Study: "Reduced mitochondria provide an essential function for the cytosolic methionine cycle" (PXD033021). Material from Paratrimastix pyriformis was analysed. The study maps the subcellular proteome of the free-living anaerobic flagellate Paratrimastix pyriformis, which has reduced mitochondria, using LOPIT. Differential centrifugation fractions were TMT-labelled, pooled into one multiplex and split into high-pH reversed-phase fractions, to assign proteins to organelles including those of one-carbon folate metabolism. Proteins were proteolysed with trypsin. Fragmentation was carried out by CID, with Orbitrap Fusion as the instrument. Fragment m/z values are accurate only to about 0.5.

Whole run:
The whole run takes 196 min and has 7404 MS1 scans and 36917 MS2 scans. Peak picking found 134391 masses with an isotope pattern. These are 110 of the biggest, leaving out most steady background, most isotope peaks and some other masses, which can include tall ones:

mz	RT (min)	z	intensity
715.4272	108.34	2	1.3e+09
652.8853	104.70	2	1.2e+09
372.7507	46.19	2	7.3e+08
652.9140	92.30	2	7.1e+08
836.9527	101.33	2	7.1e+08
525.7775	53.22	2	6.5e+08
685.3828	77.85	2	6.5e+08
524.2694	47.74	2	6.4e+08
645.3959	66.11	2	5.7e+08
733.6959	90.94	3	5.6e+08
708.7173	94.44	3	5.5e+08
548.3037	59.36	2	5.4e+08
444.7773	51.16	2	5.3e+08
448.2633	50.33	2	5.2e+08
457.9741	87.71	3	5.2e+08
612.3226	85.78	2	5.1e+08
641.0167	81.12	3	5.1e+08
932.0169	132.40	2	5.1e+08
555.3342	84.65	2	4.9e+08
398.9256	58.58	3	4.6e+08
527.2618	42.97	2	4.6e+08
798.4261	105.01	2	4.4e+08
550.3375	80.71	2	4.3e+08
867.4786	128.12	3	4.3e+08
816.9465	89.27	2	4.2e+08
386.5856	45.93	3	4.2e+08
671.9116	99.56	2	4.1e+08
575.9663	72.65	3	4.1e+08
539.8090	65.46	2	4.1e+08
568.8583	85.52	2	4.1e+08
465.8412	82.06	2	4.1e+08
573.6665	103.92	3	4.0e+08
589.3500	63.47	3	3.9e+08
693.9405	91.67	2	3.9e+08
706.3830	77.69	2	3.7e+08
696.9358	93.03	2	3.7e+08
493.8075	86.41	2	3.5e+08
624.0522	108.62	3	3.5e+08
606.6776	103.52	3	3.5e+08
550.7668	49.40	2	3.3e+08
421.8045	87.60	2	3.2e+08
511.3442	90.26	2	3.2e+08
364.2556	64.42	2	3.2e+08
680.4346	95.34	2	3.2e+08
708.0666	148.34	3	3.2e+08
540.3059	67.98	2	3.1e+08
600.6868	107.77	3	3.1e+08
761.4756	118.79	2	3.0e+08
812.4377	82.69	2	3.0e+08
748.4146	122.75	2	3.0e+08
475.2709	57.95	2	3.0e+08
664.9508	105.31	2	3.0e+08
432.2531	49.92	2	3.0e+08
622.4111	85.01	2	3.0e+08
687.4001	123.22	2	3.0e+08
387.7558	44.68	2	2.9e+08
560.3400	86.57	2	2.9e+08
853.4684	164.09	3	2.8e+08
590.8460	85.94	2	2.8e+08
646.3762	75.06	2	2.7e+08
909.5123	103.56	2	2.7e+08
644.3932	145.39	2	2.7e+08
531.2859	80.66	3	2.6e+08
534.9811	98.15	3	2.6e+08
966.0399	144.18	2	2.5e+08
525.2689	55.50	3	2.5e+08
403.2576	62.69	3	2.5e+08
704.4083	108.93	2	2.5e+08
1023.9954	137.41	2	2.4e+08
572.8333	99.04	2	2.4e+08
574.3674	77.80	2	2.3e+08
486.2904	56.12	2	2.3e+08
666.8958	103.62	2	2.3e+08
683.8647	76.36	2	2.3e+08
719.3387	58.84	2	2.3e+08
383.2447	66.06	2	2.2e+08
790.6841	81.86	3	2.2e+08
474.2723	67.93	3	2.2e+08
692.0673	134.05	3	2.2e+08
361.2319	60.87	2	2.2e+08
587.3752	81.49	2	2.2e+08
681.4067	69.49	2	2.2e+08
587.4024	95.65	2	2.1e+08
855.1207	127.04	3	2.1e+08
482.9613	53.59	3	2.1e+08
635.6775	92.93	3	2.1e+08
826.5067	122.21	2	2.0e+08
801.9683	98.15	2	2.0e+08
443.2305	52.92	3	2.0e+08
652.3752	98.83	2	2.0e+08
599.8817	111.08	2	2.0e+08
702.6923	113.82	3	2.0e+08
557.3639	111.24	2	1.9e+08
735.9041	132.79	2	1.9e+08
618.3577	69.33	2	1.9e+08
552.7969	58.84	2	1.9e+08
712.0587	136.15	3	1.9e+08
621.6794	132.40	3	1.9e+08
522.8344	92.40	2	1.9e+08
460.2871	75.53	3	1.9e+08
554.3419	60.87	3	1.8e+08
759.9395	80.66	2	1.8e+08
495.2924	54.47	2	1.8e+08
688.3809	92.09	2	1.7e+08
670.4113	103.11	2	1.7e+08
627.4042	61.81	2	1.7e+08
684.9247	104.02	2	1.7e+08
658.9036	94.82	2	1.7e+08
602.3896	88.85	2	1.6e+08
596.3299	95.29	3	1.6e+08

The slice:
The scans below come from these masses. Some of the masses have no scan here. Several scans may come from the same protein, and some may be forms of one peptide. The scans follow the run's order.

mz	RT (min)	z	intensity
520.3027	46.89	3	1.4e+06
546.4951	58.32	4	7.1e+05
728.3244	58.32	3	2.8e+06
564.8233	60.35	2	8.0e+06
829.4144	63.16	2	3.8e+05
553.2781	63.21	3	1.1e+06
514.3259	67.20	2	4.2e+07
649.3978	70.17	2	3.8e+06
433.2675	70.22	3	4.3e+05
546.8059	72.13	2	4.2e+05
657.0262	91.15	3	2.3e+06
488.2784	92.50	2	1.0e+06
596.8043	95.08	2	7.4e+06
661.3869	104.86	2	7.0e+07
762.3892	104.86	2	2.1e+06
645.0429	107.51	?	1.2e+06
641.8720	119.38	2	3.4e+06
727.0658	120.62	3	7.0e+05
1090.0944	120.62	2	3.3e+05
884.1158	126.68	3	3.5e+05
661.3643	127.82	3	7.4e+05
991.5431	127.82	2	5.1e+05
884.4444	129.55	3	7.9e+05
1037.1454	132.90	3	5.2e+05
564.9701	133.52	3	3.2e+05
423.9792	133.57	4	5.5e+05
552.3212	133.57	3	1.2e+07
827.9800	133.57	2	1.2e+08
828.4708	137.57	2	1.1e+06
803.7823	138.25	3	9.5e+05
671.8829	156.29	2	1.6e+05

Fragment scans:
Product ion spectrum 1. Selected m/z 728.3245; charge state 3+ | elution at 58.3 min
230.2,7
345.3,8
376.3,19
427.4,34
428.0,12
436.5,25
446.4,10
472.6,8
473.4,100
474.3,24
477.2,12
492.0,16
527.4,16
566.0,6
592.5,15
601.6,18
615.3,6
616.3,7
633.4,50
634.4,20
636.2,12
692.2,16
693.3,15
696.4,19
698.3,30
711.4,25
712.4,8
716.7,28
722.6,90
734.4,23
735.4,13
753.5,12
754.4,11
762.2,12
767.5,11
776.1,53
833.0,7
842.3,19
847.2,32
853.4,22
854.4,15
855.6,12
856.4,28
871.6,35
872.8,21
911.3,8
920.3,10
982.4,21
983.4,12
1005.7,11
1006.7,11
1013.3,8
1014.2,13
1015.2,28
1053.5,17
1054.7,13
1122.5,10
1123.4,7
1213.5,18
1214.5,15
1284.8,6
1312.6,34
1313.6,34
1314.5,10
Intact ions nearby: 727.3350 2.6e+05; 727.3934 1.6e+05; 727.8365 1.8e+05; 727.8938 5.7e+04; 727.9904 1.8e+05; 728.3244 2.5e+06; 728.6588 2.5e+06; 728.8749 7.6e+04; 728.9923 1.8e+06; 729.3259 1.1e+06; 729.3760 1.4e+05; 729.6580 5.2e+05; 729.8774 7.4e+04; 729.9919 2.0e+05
Explained peaks: 345.3: b1+, 376.3: y1+, 427.4: b5++, 436.5: y5++, 473.4: y2+, 474.3: y2+ isotope, 477.2: a2+, 527.4: b7++, 566.0: y7++, 592.5: y8-H2O++, 601.6: y8++, 615.3: y3-H2O+, 616.3: y3-NH3+, 633.4: y3+, 634.4: y3+ isotope, 636.2: b3+, 722.6: p-H2O+++, 734.4: y4+, 735.4: y4+ isotope, 776.1: b11++, 853.4: b5+, 871.6: y5+, 920.3: y13++, 982.4: b6+, 983.4: b6+ isotope, 1053.5: b7+, 1054.7: b7+ isotope, 1213.5: b8+, 1214.5: b8+ isotope, 1312.6: b9+
Candidate peptides:
1) (tmt)-DC(cam)MGC(cam)EAC(cam)VHTC(cam)PK(tmt) [confident, 99%]

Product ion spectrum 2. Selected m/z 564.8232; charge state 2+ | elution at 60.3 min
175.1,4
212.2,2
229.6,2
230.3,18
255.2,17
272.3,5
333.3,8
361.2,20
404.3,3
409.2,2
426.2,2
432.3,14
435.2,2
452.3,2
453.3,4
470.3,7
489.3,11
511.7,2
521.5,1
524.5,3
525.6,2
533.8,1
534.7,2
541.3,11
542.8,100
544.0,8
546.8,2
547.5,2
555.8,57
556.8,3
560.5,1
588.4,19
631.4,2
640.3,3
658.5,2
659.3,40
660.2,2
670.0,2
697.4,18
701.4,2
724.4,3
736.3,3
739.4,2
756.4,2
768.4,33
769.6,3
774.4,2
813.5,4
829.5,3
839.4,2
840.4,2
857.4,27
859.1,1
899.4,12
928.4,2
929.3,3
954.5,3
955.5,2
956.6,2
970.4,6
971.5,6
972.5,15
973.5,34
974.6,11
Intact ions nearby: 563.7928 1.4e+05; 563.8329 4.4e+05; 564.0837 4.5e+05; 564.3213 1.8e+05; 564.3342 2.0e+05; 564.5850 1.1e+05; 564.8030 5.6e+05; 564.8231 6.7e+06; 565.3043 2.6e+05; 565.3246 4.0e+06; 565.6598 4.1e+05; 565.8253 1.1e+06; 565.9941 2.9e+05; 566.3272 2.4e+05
Explained peaks: 175.1: y1+, 272.3: y2+, 333.3: a1+, 361.2: b1+, 404.3: a2+, 432.3: b2+, 453.3: y4-NH3+, 470.3: y4+, 489.3: b3+, 541.3: y5+, 555.8: p-H2O++, 588.4: b4+, 631.4: a5+, 640.3: y6+, 659.3: b5+, 660.2: b5+ isotope, 697.4: y7+, 739.4: b6-NH3+, 756.4: b6+, 768.4: y8+, 769.6: y8+ isotope, 829.5: a7+, 839.4: b7-H2O+, 840.4: b7-H2O+ isotope, 857.4: b7+, 954.5: b8+, 955.5: b8+ isotope
Candidate peptides:
1) (tmt)-MAGVAPTPR [confident, 99%]

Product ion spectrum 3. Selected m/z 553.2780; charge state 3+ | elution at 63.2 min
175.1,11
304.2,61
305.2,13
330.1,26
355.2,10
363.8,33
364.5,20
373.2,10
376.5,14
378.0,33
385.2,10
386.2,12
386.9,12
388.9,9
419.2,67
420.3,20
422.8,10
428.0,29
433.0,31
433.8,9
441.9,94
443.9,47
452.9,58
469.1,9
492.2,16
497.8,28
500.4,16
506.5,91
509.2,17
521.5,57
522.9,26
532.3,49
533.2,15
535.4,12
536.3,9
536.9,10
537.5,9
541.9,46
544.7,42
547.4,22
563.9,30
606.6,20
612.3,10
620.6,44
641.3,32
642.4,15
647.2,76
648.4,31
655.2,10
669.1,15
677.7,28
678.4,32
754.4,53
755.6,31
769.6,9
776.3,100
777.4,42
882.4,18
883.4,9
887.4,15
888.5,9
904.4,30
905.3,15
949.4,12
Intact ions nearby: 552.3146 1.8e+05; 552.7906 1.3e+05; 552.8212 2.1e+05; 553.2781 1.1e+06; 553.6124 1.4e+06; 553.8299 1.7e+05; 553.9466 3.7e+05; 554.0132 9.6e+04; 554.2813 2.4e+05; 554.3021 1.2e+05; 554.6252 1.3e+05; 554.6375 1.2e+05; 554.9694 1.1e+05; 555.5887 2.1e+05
Explained peaks: 175.1: y1+, 304.2: y2+, 378.0: b6++, 388.9: y6++, 419.2: y3+, 420.3: y3+ isotope, 441.9: b7++, 452.9: y7++, 506.5: b8++, 509.2: y8++, 532.3: y4+, 533.2: y4+ isotope, 547.4: p-H2O+++, 563.9: b9++, 620.6: b10++, 641.3: b5+, 642.4: b5+ isotope, 647.2: y5+, 677.7: b11++, 754.4: b6+, 755.6: b6+ isotope, 776.3: y6+, 777.4: y6+ isotope, 882.4: b7+, 883.4: b7+ isotope, 904.4: y7+, 905.3: y7+ isotope
Candidate peptides:
1) VYHQLLQEDIDER [confident, 99%]

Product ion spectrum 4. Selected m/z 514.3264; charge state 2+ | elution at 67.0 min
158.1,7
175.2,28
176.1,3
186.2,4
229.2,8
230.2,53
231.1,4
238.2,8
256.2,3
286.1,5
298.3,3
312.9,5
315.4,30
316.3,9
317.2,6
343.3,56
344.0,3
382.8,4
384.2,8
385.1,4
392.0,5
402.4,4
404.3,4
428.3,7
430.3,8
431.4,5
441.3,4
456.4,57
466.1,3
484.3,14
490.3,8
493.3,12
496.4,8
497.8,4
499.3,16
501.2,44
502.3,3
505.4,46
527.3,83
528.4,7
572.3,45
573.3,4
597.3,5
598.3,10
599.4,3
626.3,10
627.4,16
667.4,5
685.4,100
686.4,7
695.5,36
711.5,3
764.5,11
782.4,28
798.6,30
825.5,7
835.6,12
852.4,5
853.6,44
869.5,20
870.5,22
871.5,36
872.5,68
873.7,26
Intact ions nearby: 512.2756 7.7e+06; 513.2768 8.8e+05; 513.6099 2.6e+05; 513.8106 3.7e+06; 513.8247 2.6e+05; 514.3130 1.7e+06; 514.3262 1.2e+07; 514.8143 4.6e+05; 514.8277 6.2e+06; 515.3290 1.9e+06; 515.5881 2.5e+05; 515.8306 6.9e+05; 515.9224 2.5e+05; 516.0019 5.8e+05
Explained peaks: 158.1: y1-NH3+, 175.2: y1+, 315.4: a1+, 343.3: b1+, 404.3: y4+, 428.3: a2+, 456.4: b2+, 484.3: y5-NH3+, 499.3: a3+, 501.2: y5+, 502.3: y5+ isotope, 505.4: p-H2O++, 527.3: b3+, 528.4: b3+ isotope, 572.3: y6+, 573.3: y6+ isotope, 685.4: y7+, 686.4: y7+ isotope, 695.5: b5+, 764.5: b6-H2O+, 782.4: b6+, 825.5: a7+, 835.6: b7-H2O+, 853.6: b7+
Candidate peptides:
1) (tmt)-LLAPASAR [confident, 99%]

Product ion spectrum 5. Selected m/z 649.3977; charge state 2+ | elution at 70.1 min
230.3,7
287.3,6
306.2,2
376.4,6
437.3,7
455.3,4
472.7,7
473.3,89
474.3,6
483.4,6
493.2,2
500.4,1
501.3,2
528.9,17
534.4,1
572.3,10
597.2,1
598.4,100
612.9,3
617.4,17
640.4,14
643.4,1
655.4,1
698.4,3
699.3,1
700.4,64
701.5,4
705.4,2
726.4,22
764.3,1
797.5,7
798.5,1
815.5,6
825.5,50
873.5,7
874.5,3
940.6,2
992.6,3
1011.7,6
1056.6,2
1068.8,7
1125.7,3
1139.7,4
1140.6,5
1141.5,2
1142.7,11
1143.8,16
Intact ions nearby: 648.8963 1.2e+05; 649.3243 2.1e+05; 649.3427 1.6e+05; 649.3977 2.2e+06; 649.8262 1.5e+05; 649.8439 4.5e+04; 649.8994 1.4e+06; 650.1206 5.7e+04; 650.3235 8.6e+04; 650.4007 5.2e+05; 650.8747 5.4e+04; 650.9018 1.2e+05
Explained peaks: 287.3: b1+, 376.4: y1+, 473.3: y2+, 474.3: y2+ isotope, 483.4: b3+, 572.3: y3+, 598.4: b4+, 640.4: p-H2O++, 698.4: a6+, 700.4: y5+, 701.5: y5+ isotope, 726.4: b6+, 815.5: y6+, 825.5: b7+, 1011.7: y8+
Candidate peptides:
1) (tmt)-GPVDGAVPK(tmt) [confident, 99%]

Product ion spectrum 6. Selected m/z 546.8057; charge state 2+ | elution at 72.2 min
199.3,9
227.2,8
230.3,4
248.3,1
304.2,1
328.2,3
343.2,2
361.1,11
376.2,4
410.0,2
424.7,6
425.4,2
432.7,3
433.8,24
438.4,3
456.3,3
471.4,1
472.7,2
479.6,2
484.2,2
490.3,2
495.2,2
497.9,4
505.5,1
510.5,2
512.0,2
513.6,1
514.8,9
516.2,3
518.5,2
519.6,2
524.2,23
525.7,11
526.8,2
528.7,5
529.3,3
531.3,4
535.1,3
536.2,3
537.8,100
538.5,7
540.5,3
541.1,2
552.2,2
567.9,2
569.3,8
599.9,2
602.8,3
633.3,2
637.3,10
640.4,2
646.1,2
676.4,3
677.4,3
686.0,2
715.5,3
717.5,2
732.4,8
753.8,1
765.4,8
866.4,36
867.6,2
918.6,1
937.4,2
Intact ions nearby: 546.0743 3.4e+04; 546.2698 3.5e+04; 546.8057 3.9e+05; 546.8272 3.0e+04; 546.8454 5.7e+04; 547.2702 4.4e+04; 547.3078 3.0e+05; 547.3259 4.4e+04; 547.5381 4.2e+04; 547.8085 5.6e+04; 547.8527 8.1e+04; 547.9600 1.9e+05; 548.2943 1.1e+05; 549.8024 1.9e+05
Explained peaks: 199.3: a2+, 227.2: b2+, 328.2: b3+, 361.1: y3+, 433.8: y7++, 438.4: b4-H2O+, 456.3: b4+, 524.2: y4+, 537.8: p-H2O++, 569.3: b5+, 637.3: y5+, 715.5: b6-NH3+, 732.4: b6+, 765.4: y6+, 866.4: y7+
Candidate peptides:
1) LLTQLYGER [confident, 99%]

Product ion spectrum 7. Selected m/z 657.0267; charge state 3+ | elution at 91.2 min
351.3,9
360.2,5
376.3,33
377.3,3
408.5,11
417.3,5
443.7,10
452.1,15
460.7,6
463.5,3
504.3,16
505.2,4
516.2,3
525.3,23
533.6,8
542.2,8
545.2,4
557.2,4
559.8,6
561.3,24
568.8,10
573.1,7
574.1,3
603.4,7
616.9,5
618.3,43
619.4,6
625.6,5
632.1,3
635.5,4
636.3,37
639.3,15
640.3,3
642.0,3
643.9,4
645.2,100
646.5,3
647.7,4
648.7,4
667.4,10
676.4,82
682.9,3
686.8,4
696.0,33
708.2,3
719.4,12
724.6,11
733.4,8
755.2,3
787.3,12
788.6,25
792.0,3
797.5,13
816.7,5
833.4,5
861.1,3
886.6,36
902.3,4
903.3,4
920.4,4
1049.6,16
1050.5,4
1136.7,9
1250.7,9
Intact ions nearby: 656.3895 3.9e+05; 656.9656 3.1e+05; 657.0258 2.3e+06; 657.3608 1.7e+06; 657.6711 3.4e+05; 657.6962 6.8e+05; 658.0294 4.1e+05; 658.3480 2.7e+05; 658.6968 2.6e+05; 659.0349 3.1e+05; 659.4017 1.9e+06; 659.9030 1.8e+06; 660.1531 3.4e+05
Explained peaks: 376.3: y1+, 377.3: y1+ isotope, 417.3: y6++, 452.1: y7-H2O++ or y7-NH3++, 460.7: y7++, 504.3: y2+, 505.2: y2+ isotope, 525.3: b7++, 542.2: y8++, 561.3: y3+, 568.8: b8++, 618.3: y4+, 619.4: y4+ isotope, 667.4: b10-H2O++, 676.4: b10++, 696.0: b11-H2O++, 719.4: y5+, 724.6: b12-H2O++, 733.4: b12++, 787.3: b5+, 788.6: b13-H2O++, 797.5: b13++, 833.4: y6+, 886.6: b6+, 920.4: y7+, 1049.6: b7+, 1050.5: b7+ isotope, 1136.7: b8+, 1250.7: b9+
Candidate peptides:
1) (tmt)-VLDTEVYSNTGGQK(tmt) [confident, 99%]

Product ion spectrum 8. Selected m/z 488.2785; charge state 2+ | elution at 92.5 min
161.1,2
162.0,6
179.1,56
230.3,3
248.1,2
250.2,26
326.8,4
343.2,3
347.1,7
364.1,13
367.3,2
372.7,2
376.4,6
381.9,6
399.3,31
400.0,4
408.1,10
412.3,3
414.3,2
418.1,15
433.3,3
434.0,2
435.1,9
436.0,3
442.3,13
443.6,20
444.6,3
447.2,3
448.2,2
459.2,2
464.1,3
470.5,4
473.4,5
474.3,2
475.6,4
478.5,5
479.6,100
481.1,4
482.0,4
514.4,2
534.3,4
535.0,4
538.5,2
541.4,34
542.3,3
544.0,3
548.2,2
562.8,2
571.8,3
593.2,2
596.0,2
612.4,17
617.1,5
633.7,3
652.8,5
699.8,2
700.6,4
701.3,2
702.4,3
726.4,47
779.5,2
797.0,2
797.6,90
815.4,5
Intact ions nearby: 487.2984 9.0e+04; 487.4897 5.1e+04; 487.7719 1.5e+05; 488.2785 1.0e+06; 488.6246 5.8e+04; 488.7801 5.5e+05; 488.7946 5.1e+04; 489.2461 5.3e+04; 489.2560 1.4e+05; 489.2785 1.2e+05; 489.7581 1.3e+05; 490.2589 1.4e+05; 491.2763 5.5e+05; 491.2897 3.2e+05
Explained peaks: 161.1: y1-H2O+, 179.1: y1+, 250.2: y2+, 343.2: b1+, 347.1: y3-NH3+, 364.1: y3+, 414.3: a2+, 418.1: y4-NH3+, 435.1: y4+, 436.0: y4+ isotope, 442.3: b2+, 479.6: p-H2O++, 534.3: y5+, 541.4: b3+, 542.3: b3+ isotope, 612.4: b4+, 726.4: b5+, 779.5: b6-H2O+, 797.6: b6+
Candidate peptides:
1) (tmt)-LVVANAC(cam) [confident, 99%]

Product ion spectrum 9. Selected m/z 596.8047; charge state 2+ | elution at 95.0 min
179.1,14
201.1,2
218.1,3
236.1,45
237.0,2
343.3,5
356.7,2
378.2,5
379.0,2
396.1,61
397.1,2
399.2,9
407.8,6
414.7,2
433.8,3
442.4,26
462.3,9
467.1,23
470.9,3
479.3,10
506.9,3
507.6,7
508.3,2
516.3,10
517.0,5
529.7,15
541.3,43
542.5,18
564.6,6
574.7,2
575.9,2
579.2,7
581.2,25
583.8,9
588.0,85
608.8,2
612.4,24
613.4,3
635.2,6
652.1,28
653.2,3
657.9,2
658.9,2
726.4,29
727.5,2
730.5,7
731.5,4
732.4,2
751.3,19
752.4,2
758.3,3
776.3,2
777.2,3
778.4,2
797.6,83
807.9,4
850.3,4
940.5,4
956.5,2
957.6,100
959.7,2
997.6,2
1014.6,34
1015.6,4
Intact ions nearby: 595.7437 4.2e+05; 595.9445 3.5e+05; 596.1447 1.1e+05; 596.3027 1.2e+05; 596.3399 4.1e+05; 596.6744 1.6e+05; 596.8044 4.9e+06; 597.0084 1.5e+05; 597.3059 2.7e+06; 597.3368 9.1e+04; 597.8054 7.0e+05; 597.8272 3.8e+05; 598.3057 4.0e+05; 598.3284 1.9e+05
Relative to scan 8, this peptide measures about 217.05 Da heavier. Recurring here: scan 8's b1+, b2+, b3+, b4+, b5+, b6+ and y1+. Moved by the same mass: that scan's y2+ to 467.1 (y4+ here), y3+ to 581.2 (y5+ here), y4+ to 652.1 (y6+ here), y5+ to 751.3 (y7+ here).
Explained peaks: 179.1: y1+, 218.1: y2-H2O+, 236.1: y2+, 343.3: b1+, 378.2: y3-H2O+, 396.1: y3+, 397.1: y3+ isotope, 442.4: b2+, 467.1: y4+, 541.3: b3+, 542.5: b3+ isotope, 581.2: y5+, 588.0: p-H2O++, 612.4: b4+, 613.4: b4+ isotope, 635.2: y6-NH3+, 652.1: y6+, 653.2: y6+ isotope, 726.4: b5+, 727.5: b5+ isotope, 751.3: y7+, 752.4: y7+ isotope, 797.6: b6+, 850.3: y8+, 940.5: b7-NH3+, 957.6: b7+, 997.6: b8-NH3+, 1014.6: b8+, 1015.6: b8+ isotope
Candidate peptides:
1) (tmt)-LVVANAC(cam)GC(cam) [confident, 99%]

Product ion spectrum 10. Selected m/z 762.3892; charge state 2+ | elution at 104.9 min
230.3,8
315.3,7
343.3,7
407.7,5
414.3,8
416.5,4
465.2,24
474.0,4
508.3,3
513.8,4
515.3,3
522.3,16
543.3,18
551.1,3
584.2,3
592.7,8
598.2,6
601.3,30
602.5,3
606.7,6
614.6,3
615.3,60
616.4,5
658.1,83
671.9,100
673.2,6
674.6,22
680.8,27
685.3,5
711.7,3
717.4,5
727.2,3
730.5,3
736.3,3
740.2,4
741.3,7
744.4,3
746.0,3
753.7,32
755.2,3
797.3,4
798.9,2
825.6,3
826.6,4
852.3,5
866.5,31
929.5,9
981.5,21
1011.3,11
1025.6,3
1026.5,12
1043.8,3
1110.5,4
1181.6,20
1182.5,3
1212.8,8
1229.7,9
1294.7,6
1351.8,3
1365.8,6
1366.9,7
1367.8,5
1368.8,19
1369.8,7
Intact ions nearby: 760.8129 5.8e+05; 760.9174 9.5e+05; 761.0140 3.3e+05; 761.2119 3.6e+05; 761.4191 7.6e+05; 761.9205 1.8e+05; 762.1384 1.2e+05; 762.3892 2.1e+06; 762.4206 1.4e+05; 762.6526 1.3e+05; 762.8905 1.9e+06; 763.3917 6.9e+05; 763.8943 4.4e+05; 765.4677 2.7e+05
Explained peaks: 315.3: a1+, 343.3: b1+, 414.3: b2+, 465.2: b6++, 515.3: a3+, 522.3: b7++, 543.3: b3+, 615.3: b8++, 671.9: b9++, 753.7: p-H2O++, 866.5: y6+, 929.5: b6+, 981.5: y7+, 1025.6: b7-H2O+, 1026.5: b7-NH3+, 1110.5: y8+, 1181.6: y9+, 1182.5: y9+ isotope, 1212.8: b8-NH3+, 1229.7: b8+
Candidate peptides:
1) (tmt)-IAEDRDNWIY [confident, 99%]

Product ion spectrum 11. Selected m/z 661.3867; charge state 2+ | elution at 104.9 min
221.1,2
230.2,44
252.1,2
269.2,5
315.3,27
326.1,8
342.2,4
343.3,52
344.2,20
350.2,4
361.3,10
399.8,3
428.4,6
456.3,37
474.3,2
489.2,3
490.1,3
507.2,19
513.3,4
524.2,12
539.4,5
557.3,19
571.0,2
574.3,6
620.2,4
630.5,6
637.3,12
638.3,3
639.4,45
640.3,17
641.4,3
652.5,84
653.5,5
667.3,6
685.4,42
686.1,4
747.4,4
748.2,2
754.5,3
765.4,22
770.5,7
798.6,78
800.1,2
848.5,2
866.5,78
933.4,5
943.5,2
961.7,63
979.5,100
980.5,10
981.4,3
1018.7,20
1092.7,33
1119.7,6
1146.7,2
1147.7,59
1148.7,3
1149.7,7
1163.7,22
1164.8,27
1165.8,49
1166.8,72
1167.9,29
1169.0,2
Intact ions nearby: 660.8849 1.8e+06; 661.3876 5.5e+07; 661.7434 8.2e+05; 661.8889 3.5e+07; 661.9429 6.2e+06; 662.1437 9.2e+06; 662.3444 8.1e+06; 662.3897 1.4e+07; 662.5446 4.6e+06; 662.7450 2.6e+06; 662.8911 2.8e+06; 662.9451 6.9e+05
Against scan 6, this peptide measures about 229.16 Da heavier. Shared peaks include scan 6's y3+, y4+, y5+, y6+ and y7+. Shifted by that mass: scan 6's b2+ to 456.3, b3+ to 557.3, b4+ to 685.4, b5+ to 798.6, b6+ to 961.7.
Explained peaks: 315.3: a1+, 343.3: b1+, 361.3: y3+, 428.4: a2+, 456.3: b2+, 507.2: y4-NH3+, 524.2: y4+, 539.4: b3-H2O+, 557.3: b3+, 637.3: y5+, 638.3: y5+ isotope, 652.5: p-H2O++, 685.4: b4+, 747.4: y6-H2O+, 748.2: y6-H2O+ isotope, 765.4: y6+, 770.5: a5+, 798.6: b5+, 848.5: y7-H2O+, 866.5: y7+, 961.7: b6+, 979.5: y8+, 980.5: y8+ isotope, 1018.7: b7+, 1119.7: a8+, 1147.7: b8+, 1148.7: b8+ isotope
Candidate peptides:
1) (tmt)-LLTQLYGER [confident, 99%]

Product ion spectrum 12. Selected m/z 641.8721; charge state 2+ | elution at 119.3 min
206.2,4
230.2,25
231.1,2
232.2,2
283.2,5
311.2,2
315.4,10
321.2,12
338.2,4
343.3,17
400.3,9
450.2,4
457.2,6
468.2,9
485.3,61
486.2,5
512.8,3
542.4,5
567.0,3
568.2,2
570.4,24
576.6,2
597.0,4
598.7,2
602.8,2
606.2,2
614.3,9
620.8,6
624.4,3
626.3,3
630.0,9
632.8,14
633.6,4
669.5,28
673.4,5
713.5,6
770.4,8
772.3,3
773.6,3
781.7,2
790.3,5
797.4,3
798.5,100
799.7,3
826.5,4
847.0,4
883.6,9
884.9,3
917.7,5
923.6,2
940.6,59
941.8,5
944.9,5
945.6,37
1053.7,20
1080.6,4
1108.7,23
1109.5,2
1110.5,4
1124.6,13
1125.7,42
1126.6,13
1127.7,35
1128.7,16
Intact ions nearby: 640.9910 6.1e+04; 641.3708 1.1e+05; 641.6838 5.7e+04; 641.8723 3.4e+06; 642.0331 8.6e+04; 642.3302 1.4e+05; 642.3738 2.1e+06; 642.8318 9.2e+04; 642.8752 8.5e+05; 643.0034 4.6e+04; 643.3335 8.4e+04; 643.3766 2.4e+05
Explained peaks: 315.4: a1+, 321.2: y2-NH3+, 338.2: y2+, 343.3: b1+, 400.3: b2+, 457.2: b3+, 632.8: p-H2O++, 826.5: y6+, 883.6: y7+, 917.7: a7+, 940.6: y8+, 945.6: b7+, 1108.7: b8+, 1109.5: b8+ isotope
Candidate peptides:
1) (tmt)-IGGFDLIYR [possible, 55%]
2) something unlisted [possible, 45%]

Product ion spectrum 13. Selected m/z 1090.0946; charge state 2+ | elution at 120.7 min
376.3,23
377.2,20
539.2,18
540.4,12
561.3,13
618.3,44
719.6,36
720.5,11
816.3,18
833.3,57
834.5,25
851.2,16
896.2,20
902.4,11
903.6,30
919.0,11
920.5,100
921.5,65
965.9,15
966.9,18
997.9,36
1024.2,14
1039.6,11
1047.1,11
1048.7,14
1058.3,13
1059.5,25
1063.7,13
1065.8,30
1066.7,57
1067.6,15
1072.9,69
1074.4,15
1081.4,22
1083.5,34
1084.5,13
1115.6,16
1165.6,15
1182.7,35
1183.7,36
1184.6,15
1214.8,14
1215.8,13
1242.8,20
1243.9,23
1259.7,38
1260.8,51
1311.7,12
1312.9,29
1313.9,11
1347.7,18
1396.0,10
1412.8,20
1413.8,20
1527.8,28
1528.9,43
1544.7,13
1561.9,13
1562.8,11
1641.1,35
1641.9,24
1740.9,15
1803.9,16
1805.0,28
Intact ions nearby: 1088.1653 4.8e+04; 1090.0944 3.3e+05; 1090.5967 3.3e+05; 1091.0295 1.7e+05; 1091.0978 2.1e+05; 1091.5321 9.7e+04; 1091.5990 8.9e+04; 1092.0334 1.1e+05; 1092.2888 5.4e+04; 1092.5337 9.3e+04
Compared with scan 7, the neutral mass is about 210.12 Da heavier. Recurring here: that scan's y1+, y3+, y4+, y5+, y6+ and y7+. Shifted by that mass: that scan's b7+ to 1259.7 (b11+ here).
Explained peaks: 376.3: y1+, 539.2: b5+, 561.3: y3+, 618.3: y4+, 719.6: y5+, 720.5: y5+ isotope, 833.3: y6+, 834.5: y6+ isotope, 903.6: y7-NH3+, 920.5: y7+, 921.5: y7+ isotope, 1081.4: p-H2O++, 1083.5: y8+, 1084.5: y8+ isotope, 1165.6: y9-NH3+, 1182.7: y9+, 1242.8: b11-NH3+, 1259.7: b11+, 1311.7: y10+, 1412.8: y11+, 1413.8: y11+ isotope, 1527.8: y12+, 1561.9: b14+, 1562.8: b14+ isotope, 1641.1: y13+, 1641.9: y13+ isotope, 1803.9: b17+
Candidate peptides:
1) LNVLVLDTEVYSNTGGQK(tmt) [confident, 99%]

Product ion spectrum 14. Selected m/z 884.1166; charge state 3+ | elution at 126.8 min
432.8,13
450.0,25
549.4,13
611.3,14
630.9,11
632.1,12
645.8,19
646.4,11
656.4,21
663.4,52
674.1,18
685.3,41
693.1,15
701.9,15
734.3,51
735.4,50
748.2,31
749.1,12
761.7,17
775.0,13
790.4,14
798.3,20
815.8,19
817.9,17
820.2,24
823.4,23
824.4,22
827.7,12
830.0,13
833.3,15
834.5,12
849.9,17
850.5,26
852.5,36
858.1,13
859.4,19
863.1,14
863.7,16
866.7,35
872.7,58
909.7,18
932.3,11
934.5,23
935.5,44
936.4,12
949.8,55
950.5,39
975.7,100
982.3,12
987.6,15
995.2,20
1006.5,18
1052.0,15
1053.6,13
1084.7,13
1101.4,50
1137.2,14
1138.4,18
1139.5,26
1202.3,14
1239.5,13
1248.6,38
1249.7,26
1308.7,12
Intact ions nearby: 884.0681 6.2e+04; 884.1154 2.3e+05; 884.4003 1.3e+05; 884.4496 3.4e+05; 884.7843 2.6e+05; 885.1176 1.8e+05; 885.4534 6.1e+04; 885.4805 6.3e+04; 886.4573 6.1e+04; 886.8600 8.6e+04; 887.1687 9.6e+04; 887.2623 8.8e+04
Explained peaks: 549.4: y4+, 663.4: y5+, 701.9: y13++, 734.3: y6+, 823.4: b13++, 833.3: y7+, 909.7: b15++, 934.5: y8+, 935.5: b6+, 936.4: b6+ isotope, 987.6: y9-H2O+, 1101.4: b19++, 1248.6: b9+, 1249.7: b9+ isotope
Candidate peptides:
1) (tmt)-SNEIFDPTDPAQTATVANVQFR [probable, 90%]

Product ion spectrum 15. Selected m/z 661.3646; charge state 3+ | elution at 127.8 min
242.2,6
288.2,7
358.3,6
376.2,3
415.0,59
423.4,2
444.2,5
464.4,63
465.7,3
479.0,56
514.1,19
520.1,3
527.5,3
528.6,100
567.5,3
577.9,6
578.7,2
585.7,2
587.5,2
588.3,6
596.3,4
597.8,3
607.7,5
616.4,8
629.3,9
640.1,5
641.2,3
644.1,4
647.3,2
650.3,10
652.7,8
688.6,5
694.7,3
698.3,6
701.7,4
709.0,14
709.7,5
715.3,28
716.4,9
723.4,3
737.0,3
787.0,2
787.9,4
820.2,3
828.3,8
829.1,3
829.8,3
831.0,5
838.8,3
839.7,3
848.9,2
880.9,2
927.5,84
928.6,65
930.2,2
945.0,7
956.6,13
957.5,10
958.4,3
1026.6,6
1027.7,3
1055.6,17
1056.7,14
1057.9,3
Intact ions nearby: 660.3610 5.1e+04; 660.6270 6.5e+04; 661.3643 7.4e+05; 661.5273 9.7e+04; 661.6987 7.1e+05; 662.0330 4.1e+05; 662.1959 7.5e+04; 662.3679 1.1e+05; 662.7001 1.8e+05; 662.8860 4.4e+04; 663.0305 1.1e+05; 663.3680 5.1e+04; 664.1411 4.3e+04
Explained peaks: 288.2: y2+, 415.0: b6++, 464.4: y8++, 479.0: b7++, 514.1: y9++, 528.6: b8++, 577.9: y10++, 588.3: y5+, 616.4: b4+, 715.3: b5+, 716.4: b5+ isotope, 927.5: y8+, 956.6: b7+, 957.5: b7+ isotope, 1026.6: y9+, 1027.7: y9+ isotope, 1055.6: b8+
Candidate peptides:
1) (tmt)-AAQ(deam)DVLQVPELNADLR [probable, 95%]

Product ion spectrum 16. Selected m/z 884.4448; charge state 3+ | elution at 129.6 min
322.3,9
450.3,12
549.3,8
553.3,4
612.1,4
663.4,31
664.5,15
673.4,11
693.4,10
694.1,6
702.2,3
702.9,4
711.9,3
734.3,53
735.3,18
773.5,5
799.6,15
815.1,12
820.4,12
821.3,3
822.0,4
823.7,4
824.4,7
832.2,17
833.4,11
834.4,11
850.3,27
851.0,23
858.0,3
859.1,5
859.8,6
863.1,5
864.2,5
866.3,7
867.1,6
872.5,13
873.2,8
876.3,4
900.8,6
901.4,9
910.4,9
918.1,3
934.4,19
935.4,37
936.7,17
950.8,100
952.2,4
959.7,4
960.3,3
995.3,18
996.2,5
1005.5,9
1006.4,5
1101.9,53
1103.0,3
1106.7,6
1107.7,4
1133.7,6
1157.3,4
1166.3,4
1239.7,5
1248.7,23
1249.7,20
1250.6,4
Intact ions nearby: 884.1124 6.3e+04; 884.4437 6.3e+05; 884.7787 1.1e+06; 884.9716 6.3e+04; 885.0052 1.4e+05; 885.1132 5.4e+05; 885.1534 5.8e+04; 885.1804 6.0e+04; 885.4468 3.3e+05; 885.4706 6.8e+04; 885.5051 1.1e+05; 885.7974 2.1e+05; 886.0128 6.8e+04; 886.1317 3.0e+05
Against scan 14, the neutral mass is about 0.98 Da heavier. Shared peaks include scan 14's b6+, b9+, y4+, y5+, y6+, y7+ and y8+.
Explained peaks: 322.3: y2+, 450.3: y3+, 549.3: y4+, 663.4: y5+, 664.5: y5+ isotope, 673.4: b4+, 693.4: y13-H2O++, 734.3: y6+, 735.3: y6+ isotope, 773.5: b12++, 815.1: b13-H2O++, 820.4: b5+, 821.3: b5+ isotope, 833.4: y7+, 859.1: y16++, 934.4: y8+, 935.4: b6+, 950.8: b16-H2O++, 959.7: b16++, 995.3: b17++, 1005.5: y9+, 1006.4: y9+ isotope, 1101.9: b19++, 1106.7: y10+, 1107.7: y10+ isotope, 1133.7: b8+, 1248.7: b9+, 1249.7: b9+ isotope
Candidate peptides:
1) (tmt)-SNEIFDPTDPAQ(deam)TATVANVQFR [probable, 95%]

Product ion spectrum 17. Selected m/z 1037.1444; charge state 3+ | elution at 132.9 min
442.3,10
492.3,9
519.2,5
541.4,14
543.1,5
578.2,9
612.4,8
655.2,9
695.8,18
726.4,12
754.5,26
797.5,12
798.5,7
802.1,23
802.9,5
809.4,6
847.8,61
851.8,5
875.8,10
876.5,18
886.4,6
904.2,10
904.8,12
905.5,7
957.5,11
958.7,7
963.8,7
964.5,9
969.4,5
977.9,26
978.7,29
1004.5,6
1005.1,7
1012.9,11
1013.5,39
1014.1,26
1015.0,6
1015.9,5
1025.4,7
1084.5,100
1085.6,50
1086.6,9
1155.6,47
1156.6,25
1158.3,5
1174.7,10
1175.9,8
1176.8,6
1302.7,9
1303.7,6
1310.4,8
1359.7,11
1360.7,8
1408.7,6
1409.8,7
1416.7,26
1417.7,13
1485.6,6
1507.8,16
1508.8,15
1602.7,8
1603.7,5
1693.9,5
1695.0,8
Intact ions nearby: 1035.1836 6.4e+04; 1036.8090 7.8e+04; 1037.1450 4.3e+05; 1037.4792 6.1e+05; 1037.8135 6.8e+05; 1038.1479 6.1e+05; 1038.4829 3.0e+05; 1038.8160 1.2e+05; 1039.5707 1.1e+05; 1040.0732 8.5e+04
Relative to scan 9, the neutral mass is about 1916.82 Da heavier. Shared peaks include that scan's b2+, b3+, b4+, b6+ and b7+.
Explained peaks: 442.3: b2+, 492.3: y4+, 541.4: b3+, 543.1: y9++, 612.4: b4+, 655.2: y5+, 726.4: y6+, 754.5: b12++, 797.5: b6+, 798.5: b6+ isotope, 802.1: y14++, 847.8: b13++, 886.4: y7+, 904.8: b15++, 957.5: b7+, 977.9: b16++, 1004.5: b17-H2O++, 1013.5: b17++, 1084.5: y9+, 1085.6: y9+ isotope, 1155.6: y10+, 1174.7: b9+, 1175.9: b9+ isotope, 1302.7: y11+, 1303.7: y11+ isotope, 1359.7: y12+, 1360.7: y12+ isotope, 1408.7: b11+, 1409.8: b11+ isotope, 1416.7: y13+, 1417.7: y13+ isotope, 1507.8: b12+, 1508.8: b12+ isotope, 1602.7: y14+, 1603.7: y14+ isotope, 1693.9: b13+
Candidate peptides:
1) (tmt)-LVVANAC(cam)GC(cam)SM(ox)VWGGFAPTC(cam)AYTTDR [confident, 99%]

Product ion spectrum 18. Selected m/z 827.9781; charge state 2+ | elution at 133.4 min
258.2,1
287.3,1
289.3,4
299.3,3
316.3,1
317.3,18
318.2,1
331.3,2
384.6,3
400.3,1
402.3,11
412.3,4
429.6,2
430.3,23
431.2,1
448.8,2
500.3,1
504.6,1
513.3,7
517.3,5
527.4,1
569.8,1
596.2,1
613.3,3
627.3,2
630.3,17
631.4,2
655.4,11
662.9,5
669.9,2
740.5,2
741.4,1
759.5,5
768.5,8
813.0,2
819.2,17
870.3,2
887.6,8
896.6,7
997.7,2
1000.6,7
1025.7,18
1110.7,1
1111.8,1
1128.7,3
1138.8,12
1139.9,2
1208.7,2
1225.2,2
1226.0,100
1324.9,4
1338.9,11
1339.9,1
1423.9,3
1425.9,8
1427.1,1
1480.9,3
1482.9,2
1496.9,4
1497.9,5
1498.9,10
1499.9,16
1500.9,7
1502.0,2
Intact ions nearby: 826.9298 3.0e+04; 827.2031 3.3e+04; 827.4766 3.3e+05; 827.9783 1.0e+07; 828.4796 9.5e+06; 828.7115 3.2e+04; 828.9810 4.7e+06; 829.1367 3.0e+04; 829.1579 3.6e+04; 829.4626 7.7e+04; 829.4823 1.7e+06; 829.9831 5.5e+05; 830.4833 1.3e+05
Explained peaks: 289.3: a1+, 317.3: b1+, 331.3: y3+, 402.3: a2+, 412.3: b2-H2O+, 430.3: b2+, 431.2: b2+ isotope, 517.3: y4+, 630.3: y5+, 631.4: y5+ isotope, 655.4: b4+, 740.5: a5+, 759.5: y6+, 768.5: b5+, 819.2: p-H2O++, 887.6: y7+, 896.6: b6+, 1000.6: y8+, 1025.7: b7+, 1128.7: y9+, 1138.8: b8+, 1139.9: b8+ isotope, 1226.0: y10+, 1324.9: b9+, 1338.9: y11+, 1339.9: y11+ isotope, 1423.9: b10+, 1480.9: b11+
Candidate peptides:
1) (tmt)-SLPQLQELWVGR [confident, 99%]

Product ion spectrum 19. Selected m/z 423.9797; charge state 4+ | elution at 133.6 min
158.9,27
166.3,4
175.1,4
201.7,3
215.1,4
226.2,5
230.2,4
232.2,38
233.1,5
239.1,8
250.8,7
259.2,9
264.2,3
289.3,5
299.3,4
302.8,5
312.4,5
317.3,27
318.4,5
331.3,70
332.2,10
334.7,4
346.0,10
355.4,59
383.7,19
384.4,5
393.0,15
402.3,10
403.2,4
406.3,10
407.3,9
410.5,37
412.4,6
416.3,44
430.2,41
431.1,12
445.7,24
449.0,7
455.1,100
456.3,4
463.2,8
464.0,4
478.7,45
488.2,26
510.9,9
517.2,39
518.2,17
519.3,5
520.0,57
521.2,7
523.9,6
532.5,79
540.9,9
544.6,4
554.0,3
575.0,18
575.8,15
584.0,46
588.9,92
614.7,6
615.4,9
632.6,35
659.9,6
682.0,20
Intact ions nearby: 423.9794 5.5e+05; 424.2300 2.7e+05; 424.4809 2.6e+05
Against scan 18, the neutral mass is about 37.95 Da heavier. Shared peaks include that scan's b1+, b2+, y3+ and y4+.
Explained peaks: 175.1: y1+, 215.1: y2-NH3+, 232.2: y2+, 259.2: y4++, 289.3: a1+, 317.3: b1+, 331.3: y3+, 402.3: a2+, 412.4: b2-H2O+, 430.2: b2+, 431.1: b2+ isotope, 449.0: b6++, 463.2: y7++, 510.9: y8-H2O++, 517.2: y4+, 518.2: y4+ isotope, 520.0: y8++, 532.5: b7++, 575.0: y9-H2O++, 584.0: y9++, 588.9: b8++, 632.6: y10++, 682.0: b9++
Candidate peptides:
1) (tmt)-SLPQLQELWVGR with a calcium ion in place of two protons (+37.947 Da); the site is not settled [probable, 90%]

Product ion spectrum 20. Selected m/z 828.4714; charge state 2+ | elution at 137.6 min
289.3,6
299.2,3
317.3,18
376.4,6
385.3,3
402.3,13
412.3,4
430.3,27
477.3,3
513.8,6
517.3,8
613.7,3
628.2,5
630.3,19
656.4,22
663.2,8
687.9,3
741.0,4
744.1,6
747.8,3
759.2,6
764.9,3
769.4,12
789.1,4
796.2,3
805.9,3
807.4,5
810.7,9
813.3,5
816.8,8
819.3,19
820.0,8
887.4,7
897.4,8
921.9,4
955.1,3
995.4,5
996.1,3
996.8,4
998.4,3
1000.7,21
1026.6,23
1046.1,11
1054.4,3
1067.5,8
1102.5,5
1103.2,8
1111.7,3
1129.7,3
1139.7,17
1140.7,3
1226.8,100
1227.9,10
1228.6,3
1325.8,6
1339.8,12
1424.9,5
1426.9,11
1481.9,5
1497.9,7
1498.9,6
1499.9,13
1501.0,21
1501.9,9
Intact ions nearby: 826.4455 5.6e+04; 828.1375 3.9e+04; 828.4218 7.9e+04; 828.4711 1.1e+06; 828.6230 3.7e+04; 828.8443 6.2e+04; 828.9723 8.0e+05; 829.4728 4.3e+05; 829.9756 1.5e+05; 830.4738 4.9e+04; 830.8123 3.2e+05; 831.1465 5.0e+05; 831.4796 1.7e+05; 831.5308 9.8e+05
Relative to scan 18, the neutral mass is about 0.99 Da heavier. Recurring here: that scan's b1+, b2+, y4+, y5+, y7+ and y8+.
Explained peaks: 289.3: a1+, 317.3: b1+, 402.3: a2+, 412.3: b2-H2O+, 430.3: b2+, 517.3: y4+, 630.3: y5+, 656.4: b4+, 769.4: b5+, 819.3: p-H2O++, 887.4: y7+, 897.4: b6+, 1000.7: y8+, 1026.6: b7+, 1129.7: y9+, 1139.7: b8+, 1140.7: b8+ isotope, 1226.8: y10+, 1227.9: y10+ isotope, 1325.8: b9+, 1339.8: y11+, 1424.9: b10+, 1481.9: b11+
Candidate peptides:
1) (tmt)-SLPQ(deam)LQELWVGR [confident, 99%]

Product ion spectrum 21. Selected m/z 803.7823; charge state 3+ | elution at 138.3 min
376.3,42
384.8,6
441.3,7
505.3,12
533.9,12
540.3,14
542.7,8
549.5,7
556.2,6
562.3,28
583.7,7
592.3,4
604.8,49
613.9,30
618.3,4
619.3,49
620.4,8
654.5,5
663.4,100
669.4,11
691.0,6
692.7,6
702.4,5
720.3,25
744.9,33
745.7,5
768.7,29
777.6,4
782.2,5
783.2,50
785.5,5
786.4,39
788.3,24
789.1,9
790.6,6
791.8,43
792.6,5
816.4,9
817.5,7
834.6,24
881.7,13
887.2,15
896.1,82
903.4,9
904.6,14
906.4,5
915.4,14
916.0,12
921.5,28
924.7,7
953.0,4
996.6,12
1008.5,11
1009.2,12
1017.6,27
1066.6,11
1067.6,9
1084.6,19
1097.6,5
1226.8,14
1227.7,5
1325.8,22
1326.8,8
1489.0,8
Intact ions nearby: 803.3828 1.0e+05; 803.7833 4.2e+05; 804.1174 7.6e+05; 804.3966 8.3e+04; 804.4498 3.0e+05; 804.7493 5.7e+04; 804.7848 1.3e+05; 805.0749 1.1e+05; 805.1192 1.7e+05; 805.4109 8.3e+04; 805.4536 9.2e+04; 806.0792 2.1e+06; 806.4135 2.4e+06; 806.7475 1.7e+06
Against scan 7, this peptide measures about 440.27 Da heavier. The peaks in common include that scan's y1+. Shifted by that mass, divided by the ion's charge: that scan's b7++ to 744.9 (b11++ here), b10++ to 896.1 (b14++ here), b13++ to 1017.6 (b17++ here).
Explained peaks: 376.3: y1+, 505.3: y2+, 542.7: y8++, 556.2: b3+, 562.3: y3+, 592.3: y9++, 604.8: b9-H2O++, 613.9: b9++, 619.3: y4+, 620.4: y4+ isotope, 654.5: b10-H2O++, 663.4: b10++, 669.4: b4+, 702.4: y5-H2O+, 720.3: y5+, 744.9: b11++, 768.7: b5+, 788.3: b12++, 816.4: y6-H2O+, 834.6: y6+, 881.7: b6+, 887.2: b14-H2O++, 896.1: b14++, 903.4: y7-H2O+, 904.6: y7-NH3+, 921.5: y7+, 924.7: b15++, 953.0: b16++, 996.6: b7+, 1008.5: b17-H2O++, 1017.6: b17++, 1066.6: y8-H2O+, 1067.6: y8-H2O+ isotope, 1084.6: y8+, 1097.6: b8+, 1226.8: b9+, 1227.7: b9+ isotope, 1325.8: b10+, 1326.8: b10+ isotope, 1489.0: b11+
Candidate peptides:
1) (tmt)-LNVLVLDTEVYSNTGGQ(deam)K(tmt) [confident, 99%]

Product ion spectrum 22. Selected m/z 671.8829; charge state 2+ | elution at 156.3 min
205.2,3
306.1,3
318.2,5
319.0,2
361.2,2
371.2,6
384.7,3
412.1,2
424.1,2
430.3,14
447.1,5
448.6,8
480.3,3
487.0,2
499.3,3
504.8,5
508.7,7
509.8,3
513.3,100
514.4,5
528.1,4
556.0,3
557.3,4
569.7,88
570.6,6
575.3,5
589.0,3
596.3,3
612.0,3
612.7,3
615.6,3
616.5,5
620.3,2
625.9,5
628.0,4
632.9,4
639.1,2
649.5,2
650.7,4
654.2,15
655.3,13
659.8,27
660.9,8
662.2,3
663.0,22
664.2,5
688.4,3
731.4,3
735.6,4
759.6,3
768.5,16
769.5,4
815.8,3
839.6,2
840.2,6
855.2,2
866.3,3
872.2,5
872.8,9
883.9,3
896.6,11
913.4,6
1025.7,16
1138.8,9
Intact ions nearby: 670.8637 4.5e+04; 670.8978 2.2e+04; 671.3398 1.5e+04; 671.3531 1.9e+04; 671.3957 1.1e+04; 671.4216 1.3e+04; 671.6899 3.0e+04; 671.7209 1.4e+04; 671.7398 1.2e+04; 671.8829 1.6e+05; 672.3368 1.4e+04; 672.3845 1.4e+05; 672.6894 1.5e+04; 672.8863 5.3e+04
Against scan 18, the neutral mass is about 312.19 Da lighter. The peaks in common include that scan's b2+, b5+, b6+, b7+ and b8+. Shifted by that mass: scan 18's y4+ to 205.2 (y1+ here), y5+ to 318.2 (y2+ here), y7+ to 575.3 (y4+ here), y8+ to 688.4 (y5+ here), y10+ to 913.4 (y7+ here).
Explained peaks: 205.2: y1+, 318.2: y2+, 430.3: b2+, 499.3: a3+, 557.3: y4-H2O+, 575.3: y4+, 663.0: p-H2O++, 688.4: y5+, 768.5: b5+, 769.5: b5+ isotope, 896.6: b6+, 913.4: y7+, 1025.7: b7+, 1138.8: b8+
Candidate peptides:
1) (tmt)-SLPQLQELW [confident, 98%]

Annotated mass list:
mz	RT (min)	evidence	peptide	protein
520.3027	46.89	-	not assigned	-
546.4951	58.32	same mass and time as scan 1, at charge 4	(tmt)-DC(cam)MGC(cam)EAC(cam)VHTC(cam)PK(tmt)	Pyruvate:ferredoxin oxidoreductase (A0ABQ8U3W5)
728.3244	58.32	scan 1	(tmt)-DC(cam)MGC(cam)EAC(cam)VHTC(cam)PK(tmt)	Pyruvate:ferredoxin oxidoreductase (A0ABQ8U3W5)
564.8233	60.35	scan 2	(tmt)-MAGVAPTPR	Pyruvate:ferredoxin oxidoreductase (A0ABQ8U3W5)
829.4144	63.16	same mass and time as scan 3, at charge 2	VYHQLLQEDIDER	Pyruvate:ferredoxin oxidoreductase (A0ABQ8U3W5)
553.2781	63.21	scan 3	VYHQLLQEDIDER	Pyruvate:ferredoxin oxidoreductase (A0ABQ8U3W5)
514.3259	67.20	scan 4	(tmt)-LLAPASAR	Pyruvate:ferredoxin oxidoreductase (A0ABQ8U3W5)
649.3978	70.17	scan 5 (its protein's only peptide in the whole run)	(tmt)-GPVDGAVPK(tmt)	Chromatin-remodeling complex ATPase chain Iswi (A0ABQ8UDD0) (rests on one peptide)
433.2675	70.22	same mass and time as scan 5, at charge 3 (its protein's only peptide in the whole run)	(tmt)-GPVDGAVPK(tmt)	Chromatin-remodeling complex ATPase chain Iswi (A0ABQ8UDD0) (rests on one peptide)
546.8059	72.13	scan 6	LLTQLYGER	Pyruvate:ferredoxin oxidoreductase (A0ABQ8U3W5)
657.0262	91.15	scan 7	(tmt)-VLDTEVYSNTGGQK(tmt)	Pyruvate:ferredoxin oxidoreductase (A0ABQ8U3W5)
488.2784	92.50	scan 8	(tmt)-LVVANAC(cam)	Pyruvate:ferredoxin oxidoreductase (A0ABQ8U3W5)
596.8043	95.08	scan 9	(tmt)-LVVANAC(cam)GC(cam)	Pyruvate:ferredoxin oxidoreductase (A0ABQ8U3W5)
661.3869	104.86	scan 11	(tmt)-LLTQLYGER	Pyruvate:ferredoxin oxidoreductase (A0ABQ8U3W5)
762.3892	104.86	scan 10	(tmt)-IAEDRDNWIY	Pyruvate:ferredoxin oxidoreductase (A0ABQ8U3W5)
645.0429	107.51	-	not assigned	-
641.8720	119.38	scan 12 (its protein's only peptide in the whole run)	(tmt)-IGGFDLIYR (uncertain)	Tubulin--tyrosine ligase-like protein 9 (A0ABQ8ULC6), if the peptide is right (rests on one peptide)
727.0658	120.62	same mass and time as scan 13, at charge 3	LNVLVLDTEVYSNTGGQK(tmt)	Pyruvate:ferredoxin oxidoreductase (A0ABQ8U3W5)
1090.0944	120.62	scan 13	LNVLVLDTEVYSNTGGQK(tmt)	Pyruvate:ferredoxin oxidoreductase (A0ABQ8U3W5)
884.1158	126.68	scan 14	(tmt)-SNEIFDPTDPAQTATVANVQFR	Pyruvate:ferredoxin oxidoreductase (A0ABQ8U3W5)
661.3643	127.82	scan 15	(tmt)-AAQ(deam)DVLQVPELNADLR	Pyruvate:ferredoxin oxidoreductase (A0ABQ8U3W5)
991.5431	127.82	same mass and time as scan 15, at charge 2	(tmt)-AAQ(deam)DVLQVPELNADLR	Pyruvate:ferredoxin oxidoreductase (A0ABQ8U3W5)
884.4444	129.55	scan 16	(tmt)-SNEIFDPTDPAQ(deam)TATVANVQFR	Pyruvate:ferredoxin oxidoreductase (A0ABQ8U3W5)
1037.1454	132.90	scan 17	(tmt)-LVVANAC(cam)GC(cam)SM(ox)VWGGFAPTC(cam)AYTTDR	Pyruvate:ferredoxin oxidoreductase (A0ABQ8U3W5)
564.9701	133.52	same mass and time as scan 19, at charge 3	(tmt)-SLPQLQELWVGR + a calcium ion in place of two protons (+37.947 Da) (site open)	Pyruvate:ferredoxin oxidoreductase (A0ABQ8U3W5)
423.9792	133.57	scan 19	(tmt)-SLPQLQELWVGR with a calcium ion in place of two protons (+37.947 Da); the site is not settled	Pyruvate:ferredoxin oxidoreductase (A0ABQ8U3W5)
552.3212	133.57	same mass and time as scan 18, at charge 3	(tmt)-SLPQLQELWVGR	Pyruvate:ferredoxin oxidoreductase (A0ABQ8U3W5)
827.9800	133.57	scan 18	(tmt)-SLPQLQELWVGR	Pyruvate:ferredoxin oxidoreductase (A0ABQ8U3W5)
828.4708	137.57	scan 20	(tmt)-SLPQ(deam)LQELWVGR	Pyruvate:ferredoxin oxidoreductase (A0ABQ8U3W5)
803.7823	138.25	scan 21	(tmt)-LNVLVLDTEVYSNTGGQ(deam)K(tmt)	Pyruvate:ferredoxin oxidoreductase (A0ABQ8U3W5)
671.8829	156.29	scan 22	(tmt)-SLPQLQELW	Pyruvate:ferredoxin oxidoreductase (A0ABQ8U3W5)

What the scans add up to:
- Scans 1, 2, 3, 4, 6, 7, 8, 9, 10, 11, 13, 14, 15, 16, 17, 18, 19, 20, 21 and 22: 15 peptides of Pyruvate:ferredoxin oxidoreductase (PAPYR_12211, A0ABQ8U3W5). These scans cover residues 1462-1475, 1487-1496, 1505-1526, 1547-1581, 1617-1632, 1658-1677, 1712-1729, 1804-1816 and 1823-1831 of its 1870 residues.